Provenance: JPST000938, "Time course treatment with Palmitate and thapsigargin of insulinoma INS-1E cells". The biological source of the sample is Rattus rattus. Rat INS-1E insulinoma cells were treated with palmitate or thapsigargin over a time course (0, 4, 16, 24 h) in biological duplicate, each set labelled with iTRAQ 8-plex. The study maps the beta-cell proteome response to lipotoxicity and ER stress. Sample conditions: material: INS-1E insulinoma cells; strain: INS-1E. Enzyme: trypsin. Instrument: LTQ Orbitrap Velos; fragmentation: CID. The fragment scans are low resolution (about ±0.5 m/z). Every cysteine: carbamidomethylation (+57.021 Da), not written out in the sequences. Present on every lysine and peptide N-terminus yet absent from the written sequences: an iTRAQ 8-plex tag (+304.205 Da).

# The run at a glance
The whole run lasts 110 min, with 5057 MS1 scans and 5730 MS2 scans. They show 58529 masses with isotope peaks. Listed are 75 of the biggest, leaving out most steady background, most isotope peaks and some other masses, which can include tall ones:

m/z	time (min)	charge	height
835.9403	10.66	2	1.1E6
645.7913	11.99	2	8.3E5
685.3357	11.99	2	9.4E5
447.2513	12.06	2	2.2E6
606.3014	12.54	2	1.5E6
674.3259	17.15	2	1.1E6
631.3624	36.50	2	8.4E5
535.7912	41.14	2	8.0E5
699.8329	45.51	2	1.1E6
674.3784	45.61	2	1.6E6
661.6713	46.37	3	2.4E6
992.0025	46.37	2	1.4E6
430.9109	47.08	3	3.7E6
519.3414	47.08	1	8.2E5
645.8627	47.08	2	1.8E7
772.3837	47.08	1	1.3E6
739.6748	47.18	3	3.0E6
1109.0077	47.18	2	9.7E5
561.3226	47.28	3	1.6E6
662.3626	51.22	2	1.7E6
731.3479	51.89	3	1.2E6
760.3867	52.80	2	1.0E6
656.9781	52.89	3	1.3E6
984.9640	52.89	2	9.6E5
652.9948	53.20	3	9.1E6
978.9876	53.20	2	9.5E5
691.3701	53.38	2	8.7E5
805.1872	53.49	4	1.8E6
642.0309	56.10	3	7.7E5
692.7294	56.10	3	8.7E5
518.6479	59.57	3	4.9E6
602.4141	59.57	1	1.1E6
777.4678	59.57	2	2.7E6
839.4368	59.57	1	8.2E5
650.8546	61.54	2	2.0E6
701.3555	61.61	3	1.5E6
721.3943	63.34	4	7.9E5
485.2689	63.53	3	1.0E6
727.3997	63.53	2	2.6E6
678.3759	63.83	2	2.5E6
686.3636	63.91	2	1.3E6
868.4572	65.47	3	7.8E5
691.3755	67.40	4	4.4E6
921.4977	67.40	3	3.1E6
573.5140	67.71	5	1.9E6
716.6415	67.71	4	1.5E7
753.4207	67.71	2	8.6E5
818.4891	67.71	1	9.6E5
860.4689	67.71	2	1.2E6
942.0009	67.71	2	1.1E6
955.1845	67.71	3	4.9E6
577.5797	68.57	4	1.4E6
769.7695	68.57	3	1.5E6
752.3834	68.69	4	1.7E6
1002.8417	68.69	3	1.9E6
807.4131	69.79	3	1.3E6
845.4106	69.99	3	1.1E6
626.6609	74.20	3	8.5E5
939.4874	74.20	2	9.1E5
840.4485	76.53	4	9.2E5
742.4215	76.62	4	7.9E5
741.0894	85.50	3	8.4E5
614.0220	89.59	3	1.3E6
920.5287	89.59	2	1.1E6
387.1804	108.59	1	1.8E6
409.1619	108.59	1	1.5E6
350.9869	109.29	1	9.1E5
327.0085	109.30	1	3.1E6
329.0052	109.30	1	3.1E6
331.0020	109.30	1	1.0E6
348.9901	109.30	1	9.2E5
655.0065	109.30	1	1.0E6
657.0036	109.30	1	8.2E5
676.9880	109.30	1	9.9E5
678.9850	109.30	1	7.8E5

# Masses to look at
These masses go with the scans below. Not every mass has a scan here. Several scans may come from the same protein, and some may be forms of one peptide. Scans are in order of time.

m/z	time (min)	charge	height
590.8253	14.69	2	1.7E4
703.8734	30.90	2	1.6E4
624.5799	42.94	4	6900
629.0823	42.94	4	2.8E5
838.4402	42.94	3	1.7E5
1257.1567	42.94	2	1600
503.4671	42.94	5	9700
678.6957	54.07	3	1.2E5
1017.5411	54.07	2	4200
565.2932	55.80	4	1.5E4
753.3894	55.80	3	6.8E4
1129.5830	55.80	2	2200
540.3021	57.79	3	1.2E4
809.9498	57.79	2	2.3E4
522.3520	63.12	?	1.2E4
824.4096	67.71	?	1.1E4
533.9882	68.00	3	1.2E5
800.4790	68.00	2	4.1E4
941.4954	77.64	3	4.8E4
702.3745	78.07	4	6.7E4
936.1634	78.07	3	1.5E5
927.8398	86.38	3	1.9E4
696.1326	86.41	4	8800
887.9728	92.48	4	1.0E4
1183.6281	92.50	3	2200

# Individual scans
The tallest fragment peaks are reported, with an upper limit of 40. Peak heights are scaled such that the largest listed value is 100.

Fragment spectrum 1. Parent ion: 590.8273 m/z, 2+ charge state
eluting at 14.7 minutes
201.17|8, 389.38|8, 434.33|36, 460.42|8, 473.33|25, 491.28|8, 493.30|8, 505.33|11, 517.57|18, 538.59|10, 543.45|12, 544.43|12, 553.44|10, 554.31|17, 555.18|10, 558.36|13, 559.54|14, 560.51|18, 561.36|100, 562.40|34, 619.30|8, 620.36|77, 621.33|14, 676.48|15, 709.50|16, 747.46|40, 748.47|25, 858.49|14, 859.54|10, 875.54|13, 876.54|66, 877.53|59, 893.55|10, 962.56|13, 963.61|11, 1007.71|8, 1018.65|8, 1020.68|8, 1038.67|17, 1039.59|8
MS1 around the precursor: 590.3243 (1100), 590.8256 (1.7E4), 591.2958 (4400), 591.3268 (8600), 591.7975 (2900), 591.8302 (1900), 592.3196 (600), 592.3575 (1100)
Ions assigned:
y5 561.36
b3 620.36
y7 747.46
b1 434.33
y5 iso1 562.40
y6 676.48
b3 iso1 621.33
b6-H2O 875.54
y5-H2O 543.45
b2 505.33
b6 893.55
y3 389.38
y4 460.42
Top hit: EADTATLR
Conf.: 99%

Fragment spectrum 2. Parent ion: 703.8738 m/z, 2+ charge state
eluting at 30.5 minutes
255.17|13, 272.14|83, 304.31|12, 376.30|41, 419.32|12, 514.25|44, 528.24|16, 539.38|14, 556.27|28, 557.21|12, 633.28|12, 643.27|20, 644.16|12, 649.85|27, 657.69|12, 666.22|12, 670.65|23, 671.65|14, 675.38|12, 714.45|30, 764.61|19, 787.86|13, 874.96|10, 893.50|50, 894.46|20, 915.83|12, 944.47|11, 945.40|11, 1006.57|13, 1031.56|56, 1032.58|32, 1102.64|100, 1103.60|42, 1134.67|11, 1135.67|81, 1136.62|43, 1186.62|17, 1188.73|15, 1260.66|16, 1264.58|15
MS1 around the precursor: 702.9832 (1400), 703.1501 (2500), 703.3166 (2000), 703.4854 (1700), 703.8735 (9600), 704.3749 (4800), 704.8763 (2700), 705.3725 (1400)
Ions assigned:
y2 272.14
b8 1135.67
y9 1031.56
b6 893.50
y4 514.25
b8 iso1 1136.62
b1 376.30
y9 iso1 1032.58
y6 714.45
b6 iso1 894.46
y5 643.27
y2-NH3 255.17
b7 1006.57
b4-H2O 675.38
y8 944.47
Top hit: ASTEAELEPR
Conf.: 99%

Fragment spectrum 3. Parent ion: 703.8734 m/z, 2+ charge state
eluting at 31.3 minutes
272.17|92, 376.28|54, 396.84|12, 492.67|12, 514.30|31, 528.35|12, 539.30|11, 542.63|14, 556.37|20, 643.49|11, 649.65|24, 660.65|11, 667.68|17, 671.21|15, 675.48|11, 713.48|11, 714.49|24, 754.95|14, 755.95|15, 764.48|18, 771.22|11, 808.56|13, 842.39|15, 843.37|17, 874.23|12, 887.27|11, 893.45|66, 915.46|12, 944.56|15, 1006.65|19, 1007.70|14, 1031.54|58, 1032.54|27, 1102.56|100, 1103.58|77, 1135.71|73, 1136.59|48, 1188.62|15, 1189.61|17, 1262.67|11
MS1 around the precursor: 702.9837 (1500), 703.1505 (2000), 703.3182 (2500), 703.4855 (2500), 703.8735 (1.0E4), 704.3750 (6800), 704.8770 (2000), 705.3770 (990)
Same precursor as scan 2. Recurring here: that scan's b7, b8, y2, y4, y5, y6, y8 and y9.
Ions assigned:
y2 272.17
b8 1135.71
b6 893.45
y9 1031.54
b1 376.28
b8 iso1 1136.59
y4 514.30
y9 iso1 1032.54
y6 714.49
b7 1006.65
b5 764.48
y7 843.37
y8 944.56
b7 iso1 1007.70
b4-H2O 675.48
y5 643.49
Top hit: ASTEAELEPR
Conf.: 99%

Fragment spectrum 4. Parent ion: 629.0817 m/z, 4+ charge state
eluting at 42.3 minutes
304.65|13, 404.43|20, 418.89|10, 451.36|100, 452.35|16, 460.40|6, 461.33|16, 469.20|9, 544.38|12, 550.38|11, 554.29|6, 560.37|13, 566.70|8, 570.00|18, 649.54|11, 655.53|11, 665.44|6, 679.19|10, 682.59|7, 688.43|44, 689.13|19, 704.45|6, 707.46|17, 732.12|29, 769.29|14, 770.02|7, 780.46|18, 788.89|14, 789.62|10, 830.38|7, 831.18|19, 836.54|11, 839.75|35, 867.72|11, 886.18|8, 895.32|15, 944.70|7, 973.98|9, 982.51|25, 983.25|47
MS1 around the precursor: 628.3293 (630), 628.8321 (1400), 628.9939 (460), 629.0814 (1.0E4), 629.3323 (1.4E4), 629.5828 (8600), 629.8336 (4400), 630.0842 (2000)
Ions assigned:
y1 451.36
y9++ 688.43
y12++ 839.75
y10++ 732.12
b15++ 982.51
b1 404.43
b8++ 570.00
y4 780.46
b4 707.46
y1 iso1 452.35
b2 461.33
b11++ 769.29
y11++ 788.89
b13++ 867.72
b5 836.54
y2 550.38
b5++ 418.89
y12-H2O++ 830.38
b10-H2O++ 682.59
y14-H2O++ 944.70
y3 665.44
y16+++ 704.45
Top hit: VGM[Oxidation]VETNSQDRPVDDVK
Conf.: 99%

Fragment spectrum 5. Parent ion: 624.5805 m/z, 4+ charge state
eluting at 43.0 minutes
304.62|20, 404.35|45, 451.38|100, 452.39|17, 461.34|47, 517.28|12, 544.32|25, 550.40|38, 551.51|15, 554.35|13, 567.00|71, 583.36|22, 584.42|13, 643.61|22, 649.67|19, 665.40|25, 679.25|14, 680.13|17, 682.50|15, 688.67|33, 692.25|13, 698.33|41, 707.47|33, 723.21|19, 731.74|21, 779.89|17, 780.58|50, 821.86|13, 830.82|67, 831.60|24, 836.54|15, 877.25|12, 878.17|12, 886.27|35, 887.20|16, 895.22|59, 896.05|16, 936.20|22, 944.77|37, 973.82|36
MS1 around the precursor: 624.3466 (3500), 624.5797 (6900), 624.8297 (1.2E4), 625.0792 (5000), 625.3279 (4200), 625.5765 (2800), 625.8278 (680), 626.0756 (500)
Compared with scan 4, the neutral mass is about 18.00 Da lighter. Shared peaks include scan 4's b2, b4, b5, y1, y2, y3, y4 and y9++. Moved by the same mass, divided by the ion's charge: that scan's b15++ to 973.82, y12++ to 830.82, y16+++ to 698.33.
Ions assigned:
y1 451.38
y7++ 567.00
y12++ 830.82
y13++ 895.22
y4 780.58
b2 461.34
b1 404.35
y16+++ 698.33
y2 550.40
y14++ 944.77
b15++ 973.82
b4 707.47
y9++ 688.67
y3 665.40
y1 iso1 452.39
b10++ 682.50
y2 iso1 551.51
b5 836.54
y12+++ 554.35
Top hit: VGM[Oxidation]VET[Dehydrated]NSQDRPVDDVK
Conf.: 55%
Could also be: VGM[Oxidation]VETNSQD[Dehydrated]RPVDDVK [20%]; VGM[Oxidation]VETNS[Dehydrated]QDRPVDDVK [5%]; something else [20%]

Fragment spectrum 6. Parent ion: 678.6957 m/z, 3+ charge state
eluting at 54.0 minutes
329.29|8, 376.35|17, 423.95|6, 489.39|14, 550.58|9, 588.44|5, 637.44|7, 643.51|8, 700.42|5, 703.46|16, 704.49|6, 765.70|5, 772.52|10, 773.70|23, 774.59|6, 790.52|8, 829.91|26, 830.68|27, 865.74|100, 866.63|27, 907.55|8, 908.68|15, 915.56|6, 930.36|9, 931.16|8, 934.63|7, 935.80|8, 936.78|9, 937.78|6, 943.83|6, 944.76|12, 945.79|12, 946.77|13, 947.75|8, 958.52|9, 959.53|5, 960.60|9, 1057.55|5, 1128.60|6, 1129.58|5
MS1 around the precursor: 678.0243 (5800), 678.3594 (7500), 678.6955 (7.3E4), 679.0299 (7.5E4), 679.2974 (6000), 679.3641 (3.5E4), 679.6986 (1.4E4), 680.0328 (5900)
Ions assigned:
b13++ 865.74
y14++ 829.91
y13++ 773.70
b1 376.35
b4 703.46
b2 489.39
b5-H2O 772.52
b7 960.60
b14++ 930.36
b5 790.52
y9-NH3 1128.60
y6++ 423.95
b4 iso1 704.49
y8-NH3 1057.55
b3 588.44
y9-NH3 iso1 1129.58
y5-NH3 700.42
Top hit: AIVDSVAVEEQERER
Conf.: 99%

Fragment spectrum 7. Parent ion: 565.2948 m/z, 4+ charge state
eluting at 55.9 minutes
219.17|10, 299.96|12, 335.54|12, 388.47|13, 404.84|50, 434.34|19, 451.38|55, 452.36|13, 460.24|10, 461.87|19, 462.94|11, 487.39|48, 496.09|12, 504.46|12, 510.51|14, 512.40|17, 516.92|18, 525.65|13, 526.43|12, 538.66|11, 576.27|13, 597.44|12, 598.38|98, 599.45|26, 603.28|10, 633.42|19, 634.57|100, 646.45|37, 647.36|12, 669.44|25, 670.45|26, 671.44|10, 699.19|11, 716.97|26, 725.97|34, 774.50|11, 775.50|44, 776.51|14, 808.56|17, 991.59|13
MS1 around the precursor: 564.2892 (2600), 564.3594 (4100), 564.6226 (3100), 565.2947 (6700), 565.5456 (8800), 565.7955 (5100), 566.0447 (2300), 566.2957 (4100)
Ions assigned:
y9++ 634.57
y2 598.38
y1 451.38
y4++ 404.84
b4 775.50
b3 646.45
b11++ 725.97
y2 iso1 599.45
b11-H2O++ 716.97
b1 434.34
y5++ 461.87
b9++ 633.42
y4 808.56
b4 iso1 776.51
y1 iso1 452.36
b7++ 576.27
b6 991.59
b4++ 388.47
b3 iso1 647.36
y2++ 299.96
y10++ 699.19
b12++ 774.50
Top hit: ELVESECGGANPLM[Oxidation]K
Conf.: 99%

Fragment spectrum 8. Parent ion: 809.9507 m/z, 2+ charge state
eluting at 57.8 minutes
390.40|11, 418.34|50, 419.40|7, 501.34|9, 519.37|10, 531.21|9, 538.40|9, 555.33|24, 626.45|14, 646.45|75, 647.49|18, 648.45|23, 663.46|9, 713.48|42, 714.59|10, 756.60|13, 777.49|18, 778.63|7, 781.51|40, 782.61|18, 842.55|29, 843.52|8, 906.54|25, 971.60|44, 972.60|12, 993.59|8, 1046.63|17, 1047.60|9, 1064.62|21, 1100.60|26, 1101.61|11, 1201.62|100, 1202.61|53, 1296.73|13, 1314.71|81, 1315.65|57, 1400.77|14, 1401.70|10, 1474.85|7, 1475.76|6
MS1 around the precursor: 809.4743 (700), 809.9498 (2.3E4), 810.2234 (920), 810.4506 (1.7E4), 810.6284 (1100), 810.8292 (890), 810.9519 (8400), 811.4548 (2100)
Ions assigned:
y11 1201.62
y11 iso1 1202.61
b1 418.34
y9 971.60
y7 713.48
y8 842.55
y10 1100.60
b5 906.54
y5 555.33
b3 648.45
b7 1064.62
b4 777.49
b7-H2O 1046.63
y6 626.45
y9 iso1 972.60
y10 iso1 1101.61
a1 390.40
b2 519.37
y7 iso1 714.59
b7-H2O iso1 1047.60
b2-H2O 501.34
y5-NH3 538.40
y8 iso1 843.52
b6 993.59
b4 iso1 778.63
b1 iso1 419.40
Top hit: LTEEESAPIGIR
Conf.: 99%

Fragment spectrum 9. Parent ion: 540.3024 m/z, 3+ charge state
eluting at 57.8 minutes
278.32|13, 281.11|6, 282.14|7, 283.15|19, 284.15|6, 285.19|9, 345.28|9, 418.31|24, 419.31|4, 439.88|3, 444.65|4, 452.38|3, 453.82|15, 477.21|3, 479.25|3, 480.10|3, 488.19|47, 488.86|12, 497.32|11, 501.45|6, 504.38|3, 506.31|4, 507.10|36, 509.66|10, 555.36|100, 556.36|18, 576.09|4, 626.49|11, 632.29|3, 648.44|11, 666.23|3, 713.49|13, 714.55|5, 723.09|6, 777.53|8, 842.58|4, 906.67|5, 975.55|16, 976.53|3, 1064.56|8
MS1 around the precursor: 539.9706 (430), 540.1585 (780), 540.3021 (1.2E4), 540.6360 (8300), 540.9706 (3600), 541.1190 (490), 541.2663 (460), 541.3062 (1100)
The same neutral mass as scan 8, in a different charge state and at about the same time. Shared peaks include that scan's b1, b3, b4, b7, y5, y6, y7 and y8.
Ions assigned:
y5 555.36
b6-H2O++ 488.19
b1 418.31
y5 iso1 556.36
b6-H2O 975.55
b5++ 453.82
y7 713.49
y5++ 278.32
b6++ 497.32
y6 626.49
b3 648.44
y3 345.28
b7 1064.56
b4 777.53
b2-H2O 501.45
b11++ 723.09
y7 iso1 714.55
b1 iso1 419.31
y8 842.58
b6-H2O iso1 976.53
Top hit: LTEEESAPIGIR
Conf.: 99%

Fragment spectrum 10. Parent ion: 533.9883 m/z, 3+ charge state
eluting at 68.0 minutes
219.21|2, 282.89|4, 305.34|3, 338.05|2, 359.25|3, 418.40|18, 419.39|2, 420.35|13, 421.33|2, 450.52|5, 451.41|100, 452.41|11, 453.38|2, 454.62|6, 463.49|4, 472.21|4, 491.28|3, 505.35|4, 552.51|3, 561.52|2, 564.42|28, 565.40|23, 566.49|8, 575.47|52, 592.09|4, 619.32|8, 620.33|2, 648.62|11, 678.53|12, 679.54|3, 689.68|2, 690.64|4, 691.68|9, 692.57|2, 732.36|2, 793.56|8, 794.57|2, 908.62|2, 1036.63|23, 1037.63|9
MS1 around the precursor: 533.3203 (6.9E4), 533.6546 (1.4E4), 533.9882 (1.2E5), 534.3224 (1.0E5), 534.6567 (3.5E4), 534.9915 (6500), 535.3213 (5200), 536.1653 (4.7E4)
Ions assigned:
y1 451.41
b7++ 575.47
y2 564.42
b6 1036.63
b1 418.40
b3 678.53
y1 iso1 452.41
b6 iso1 1037.63
b4 793.56
y2++ 282.89
y7++ 592.09
b3 iso1 679.54
b5 908.62
b4 iso1 794.57
b1 iso1 419.39
Top hit: LFLDDQLK
Conf.: 99%

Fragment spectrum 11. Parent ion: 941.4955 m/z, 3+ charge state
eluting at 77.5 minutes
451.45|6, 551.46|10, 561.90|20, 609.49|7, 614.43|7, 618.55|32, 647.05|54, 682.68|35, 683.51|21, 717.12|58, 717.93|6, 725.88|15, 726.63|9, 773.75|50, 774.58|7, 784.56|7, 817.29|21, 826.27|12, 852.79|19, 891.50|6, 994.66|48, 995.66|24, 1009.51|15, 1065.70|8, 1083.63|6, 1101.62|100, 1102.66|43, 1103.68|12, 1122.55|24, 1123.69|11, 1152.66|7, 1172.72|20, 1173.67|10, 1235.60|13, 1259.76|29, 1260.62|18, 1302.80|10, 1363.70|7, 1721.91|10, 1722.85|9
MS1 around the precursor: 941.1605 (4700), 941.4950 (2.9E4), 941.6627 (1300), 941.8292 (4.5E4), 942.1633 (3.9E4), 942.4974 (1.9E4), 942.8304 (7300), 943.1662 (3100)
Ions assigned:
y6 1101.62
b11-H2O++ 717.12
b9++ 647.05
b12-H2O++ 773.75
y6 iso1 1102.66
b10++ 682.68
b8++ 618.55
y8 1259.76
b7 1122.55
b7++ 561.90
y7 1172.72
y8 iso1 1260.62
b11++ 725.88
b6 1009.51
b8 1235.60
b13++ 826.27
b7 iso1 1123.69
b14 1721.91
y7 iso1 1173.67
y6++ 551.46
b14 iso1 1722.85
b10 1363.70
y2 614.43
y1 451.45
y6-H2O 1083.63
Top hit: ELM[Oxidation]GEEILGASLSAP[Oxidation]LTCYK
Conf.: 65%
Could also be: something else [35%]

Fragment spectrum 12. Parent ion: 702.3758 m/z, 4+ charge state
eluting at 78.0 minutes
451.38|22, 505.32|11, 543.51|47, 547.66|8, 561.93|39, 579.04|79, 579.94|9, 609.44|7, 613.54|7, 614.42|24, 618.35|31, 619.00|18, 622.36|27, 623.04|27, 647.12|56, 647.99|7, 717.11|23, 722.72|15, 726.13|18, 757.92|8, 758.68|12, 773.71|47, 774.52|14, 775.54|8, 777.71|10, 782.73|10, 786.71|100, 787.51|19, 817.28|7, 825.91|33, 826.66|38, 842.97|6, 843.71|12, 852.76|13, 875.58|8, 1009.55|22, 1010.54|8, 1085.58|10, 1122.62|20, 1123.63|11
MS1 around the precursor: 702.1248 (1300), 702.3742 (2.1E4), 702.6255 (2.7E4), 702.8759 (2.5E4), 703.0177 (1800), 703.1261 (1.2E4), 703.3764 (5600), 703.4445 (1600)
Ions assigned:
y12++ 786.71
y7++ 579.04
b9++ 647.12
y6++ 543.51
b12-H2O++ 773.71
b7++ 561.93
b13++ 825.91
b8++ 618.35
y8++ 622.36
y2 614.42
b11-H2O++ 717.11
y1 451.38
b6 1009.55
b7 1122.62
b11++ 726.13
y10++ 722.72
b7 iso1 1123.63
b6++ 505.32
b12++ 782.73
y6 1085.58
b6 iso1 1010.54
y11++ 757.92
y4 875.58
y13++ 842.97
Top hit: ELM[Oxidation]GEEILGASLSAPLTCYK
Conf.: 99%

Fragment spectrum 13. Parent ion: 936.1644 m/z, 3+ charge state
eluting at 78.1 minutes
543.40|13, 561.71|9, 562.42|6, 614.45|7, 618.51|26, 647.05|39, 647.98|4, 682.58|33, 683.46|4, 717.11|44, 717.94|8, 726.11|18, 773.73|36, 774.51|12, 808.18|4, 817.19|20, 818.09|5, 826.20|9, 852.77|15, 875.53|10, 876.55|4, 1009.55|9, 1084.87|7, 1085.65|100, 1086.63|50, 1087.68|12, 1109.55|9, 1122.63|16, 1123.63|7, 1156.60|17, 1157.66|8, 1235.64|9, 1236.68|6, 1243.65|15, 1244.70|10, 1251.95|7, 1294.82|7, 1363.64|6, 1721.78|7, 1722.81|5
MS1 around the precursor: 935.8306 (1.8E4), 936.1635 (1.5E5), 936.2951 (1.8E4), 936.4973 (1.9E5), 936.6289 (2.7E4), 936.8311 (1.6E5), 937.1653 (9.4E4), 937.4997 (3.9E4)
The same neutral mass as scan 12, in a different charge state and at about the same time. The peaks in common include scan 12's b8++, b9++, b11++, b13++, y2, y4, y6 and y6++.
Ions assigned:
y6 1085.65
y6 iso1 1086.63
b11-H2O++ 717.11
b9++ 647.05
b12-H2O++ 773.73
b10++ 682.58
b8++ 618.51
b13-H2O++ 817.19
b11++ 726.11
y7 1156.60
b7 1122.63
b14-H2O++ 852.77
y8 1243.65
y6++ 543.40
y3 774.51
y4 875.53
y8 iso1 1244.70
b13++ 826.20
b6 1009.55
b8 1235.64
y7 iso1 1157.66
b7 iso1 1123.63
y2 614.45
b10 1363.64
b8 iso1 1236.68
y4 iso1 876.55
Top hit: ELM[Oxidation]GEEILGASLSAPLTCYK
Conf.: 99%

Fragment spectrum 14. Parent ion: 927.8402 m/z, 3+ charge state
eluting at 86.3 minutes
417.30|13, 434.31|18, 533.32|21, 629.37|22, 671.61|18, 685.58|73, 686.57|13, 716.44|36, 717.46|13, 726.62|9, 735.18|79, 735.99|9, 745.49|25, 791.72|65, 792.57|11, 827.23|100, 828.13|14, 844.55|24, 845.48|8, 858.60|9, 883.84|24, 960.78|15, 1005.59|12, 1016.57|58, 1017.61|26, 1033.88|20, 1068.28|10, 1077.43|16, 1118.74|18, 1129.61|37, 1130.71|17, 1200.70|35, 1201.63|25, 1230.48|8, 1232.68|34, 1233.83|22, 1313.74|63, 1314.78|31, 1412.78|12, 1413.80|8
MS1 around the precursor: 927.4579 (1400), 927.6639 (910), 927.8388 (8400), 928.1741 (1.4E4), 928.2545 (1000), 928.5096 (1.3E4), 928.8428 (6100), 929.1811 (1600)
Ions assigned:
b12++ 827.23
b10++ 735.18
b9++ 685.58
b11++ 791.72
y12 1313.74
y9 1016.57
y10 1129.61
y6 716.44
y11 1200.70
b8 1232.68
y12 iso1 1314.78
y9 iso1 1017.61
b4 745.49
y11 iso1 1201.63
b13++ 883.84
y7 844.55
y5 629.37
b8 iso1 1233.83
b2 533.32
b16++ 1033.88
b1 434.31
b7 1118.74
y10 iso1 1130.71
b17++ 1077.43
b15-H2O++ 960.78
y6 iso1 717.46
y3 417.30
b6 1005.59
y13 1412.78
b17-H2O++ or y19-NH3++ 1068.28
b5 858.60
y7 iso1 845.48
y13 iso1 1413.80
Top hit: EVPDLFLNHVLALTAQSPDIER
Conf.: 99%

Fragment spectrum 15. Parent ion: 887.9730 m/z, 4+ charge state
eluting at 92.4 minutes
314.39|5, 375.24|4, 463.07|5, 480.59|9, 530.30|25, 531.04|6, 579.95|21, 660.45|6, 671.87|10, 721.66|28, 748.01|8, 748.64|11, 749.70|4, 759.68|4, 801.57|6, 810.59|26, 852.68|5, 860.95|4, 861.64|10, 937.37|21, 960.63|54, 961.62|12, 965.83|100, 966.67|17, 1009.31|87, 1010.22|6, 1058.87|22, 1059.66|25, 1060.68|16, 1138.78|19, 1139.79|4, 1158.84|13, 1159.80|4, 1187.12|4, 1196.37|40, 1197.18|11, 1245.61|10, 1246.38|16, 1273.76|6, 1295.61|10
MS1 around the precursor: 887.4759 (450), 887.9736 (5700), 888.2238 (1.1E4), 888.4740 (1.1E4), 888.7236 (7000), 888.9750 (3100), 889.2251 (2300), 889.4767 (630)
Ions assigned:
y17++ 965.83
y18++ 1009.31
b7 960.63
y21++ 1196.37
b13++ 810.59
b8 1059.66
y19++ 1058.87
b9++ 579.95
y16++ 937.37
y20++ or y10-H2O 1138.78
b8 iso1 1060.68
b9 1158.84
b7 iso1 961.62
b5 748.64
y22++ 1245.61
b6 861.64
y23++ 1295.61
b10 1273.76
b5 iso1 749.70
y20+++ 759.68
b9 iso1 1159.80
y21-H2O++ 1187.12
y3 375.24
Top hit: VTDGALVVVDCVSGVCVQTETVLRQAIAER
Conf.: 90%

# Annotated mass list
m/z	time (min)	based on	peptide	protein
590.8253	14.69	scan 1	EADTATLR	Syne2
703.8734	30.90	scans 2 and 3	ASTEAELEPR	Syne2
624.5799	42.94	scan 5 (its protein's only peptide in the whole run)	VGM[Oxidation]VET[Dehydrated]NSQDRPVDDVK (site uncertain)	Ppil1 (rests on one peptide)
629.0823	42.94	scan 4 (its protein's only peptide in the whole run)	VGM[Oxidation]VETNSQDRPVDDVK	Ppil1 (rests on one peptide)
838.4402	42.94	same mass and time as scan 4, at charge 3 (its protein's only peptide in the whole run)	VGM[Oxidation]VETNSQDRPVDDVK	Ppil1 (rests on one peptide)
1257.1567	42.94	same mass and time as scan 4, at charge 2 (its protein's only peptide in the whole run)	VGM[Oxidation]VETNSQDRPVDDVK	Ppil1 (rests on one peptide)
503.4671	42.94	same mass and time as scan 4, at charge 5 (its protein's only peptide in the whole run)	VGM[Oxidation]VETNSQDRPVDDVK	Ppil1 (rests on one peptide)
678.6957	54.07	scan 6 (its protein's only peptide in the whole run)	AIVDSVAVEEQERER	Efr3b (rests on one peptide)
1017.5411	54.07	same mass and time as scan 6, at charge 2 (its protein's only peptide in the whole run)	AIVDSVAVEEQERER	Efr3b (rests on one peptide)
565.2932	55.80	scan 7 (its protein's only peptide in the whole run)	ELVESECGGANPLM[Oxidation]K	Pex5 (rests on one peptide)
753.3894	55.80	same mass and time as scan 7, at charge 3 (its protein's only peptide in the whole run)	ELVESECGGANPLM[Oxidation]K	Pex5 (rests on one peptide)
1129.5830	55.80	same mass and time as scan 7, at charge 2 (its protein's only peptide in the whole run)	ELVESECGGANPLM[Oxidation]K	Pex5 (rests on one peptide)
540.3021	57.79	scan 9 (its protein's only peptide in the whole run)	LTEEESAPIGIR	Igsf3 (rests on one peptide)
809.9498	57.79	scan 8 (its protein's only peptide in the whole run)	LTEEESAPIGIR	Igsf3 (rests on one peptide)
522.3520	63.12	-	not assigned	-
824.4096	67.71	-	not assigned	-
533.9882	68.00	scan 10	LFLDDQLK	Syne2
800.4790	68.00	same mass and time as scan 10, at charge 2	LFLDDQLK	Syne2
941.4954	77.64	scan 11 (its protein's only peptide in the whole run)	ELM[Oxidation]GEEILGASLSAP[Oxidation]LTCYK (uncertain)	Lars1, if the peptide is right (rests on one peptide)
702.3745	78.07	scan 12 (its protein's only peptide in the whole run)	ELM[Oxidation]GEEILGASLSAPLTCYK	Lars1 (rests on one peptide)
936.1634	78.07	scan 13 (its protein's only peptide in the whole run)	ELM[Oxidation]GEEILGASLSAPLTCYK	Lars1 (rests on one peptide)
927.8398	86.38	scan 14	EVPDLFLNHVLALTAQSPDIER	Syne2
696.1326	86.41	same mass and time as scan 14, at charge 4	EVPDLFLNHVLALTAQSPDIER	Syne2
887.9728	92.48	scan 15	VTDGALVVVDCVSGVCVQTETVLRQAIAER	Eef2
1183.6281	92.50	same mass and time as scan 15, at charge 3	VTDGALVVVDCVSGVCVQTETVLRQAIAER	Eef2

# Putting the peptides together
- Scans 1, 2, 3, 10 and 14: 4 peptides of Nesprin-2 (Syne2, A0A8I5ZNW6, Rattus norvegicus). These scans cover residues 2867-2876, 2914-2921, 5018-5025 and 5527-5548 of its 6900 residues.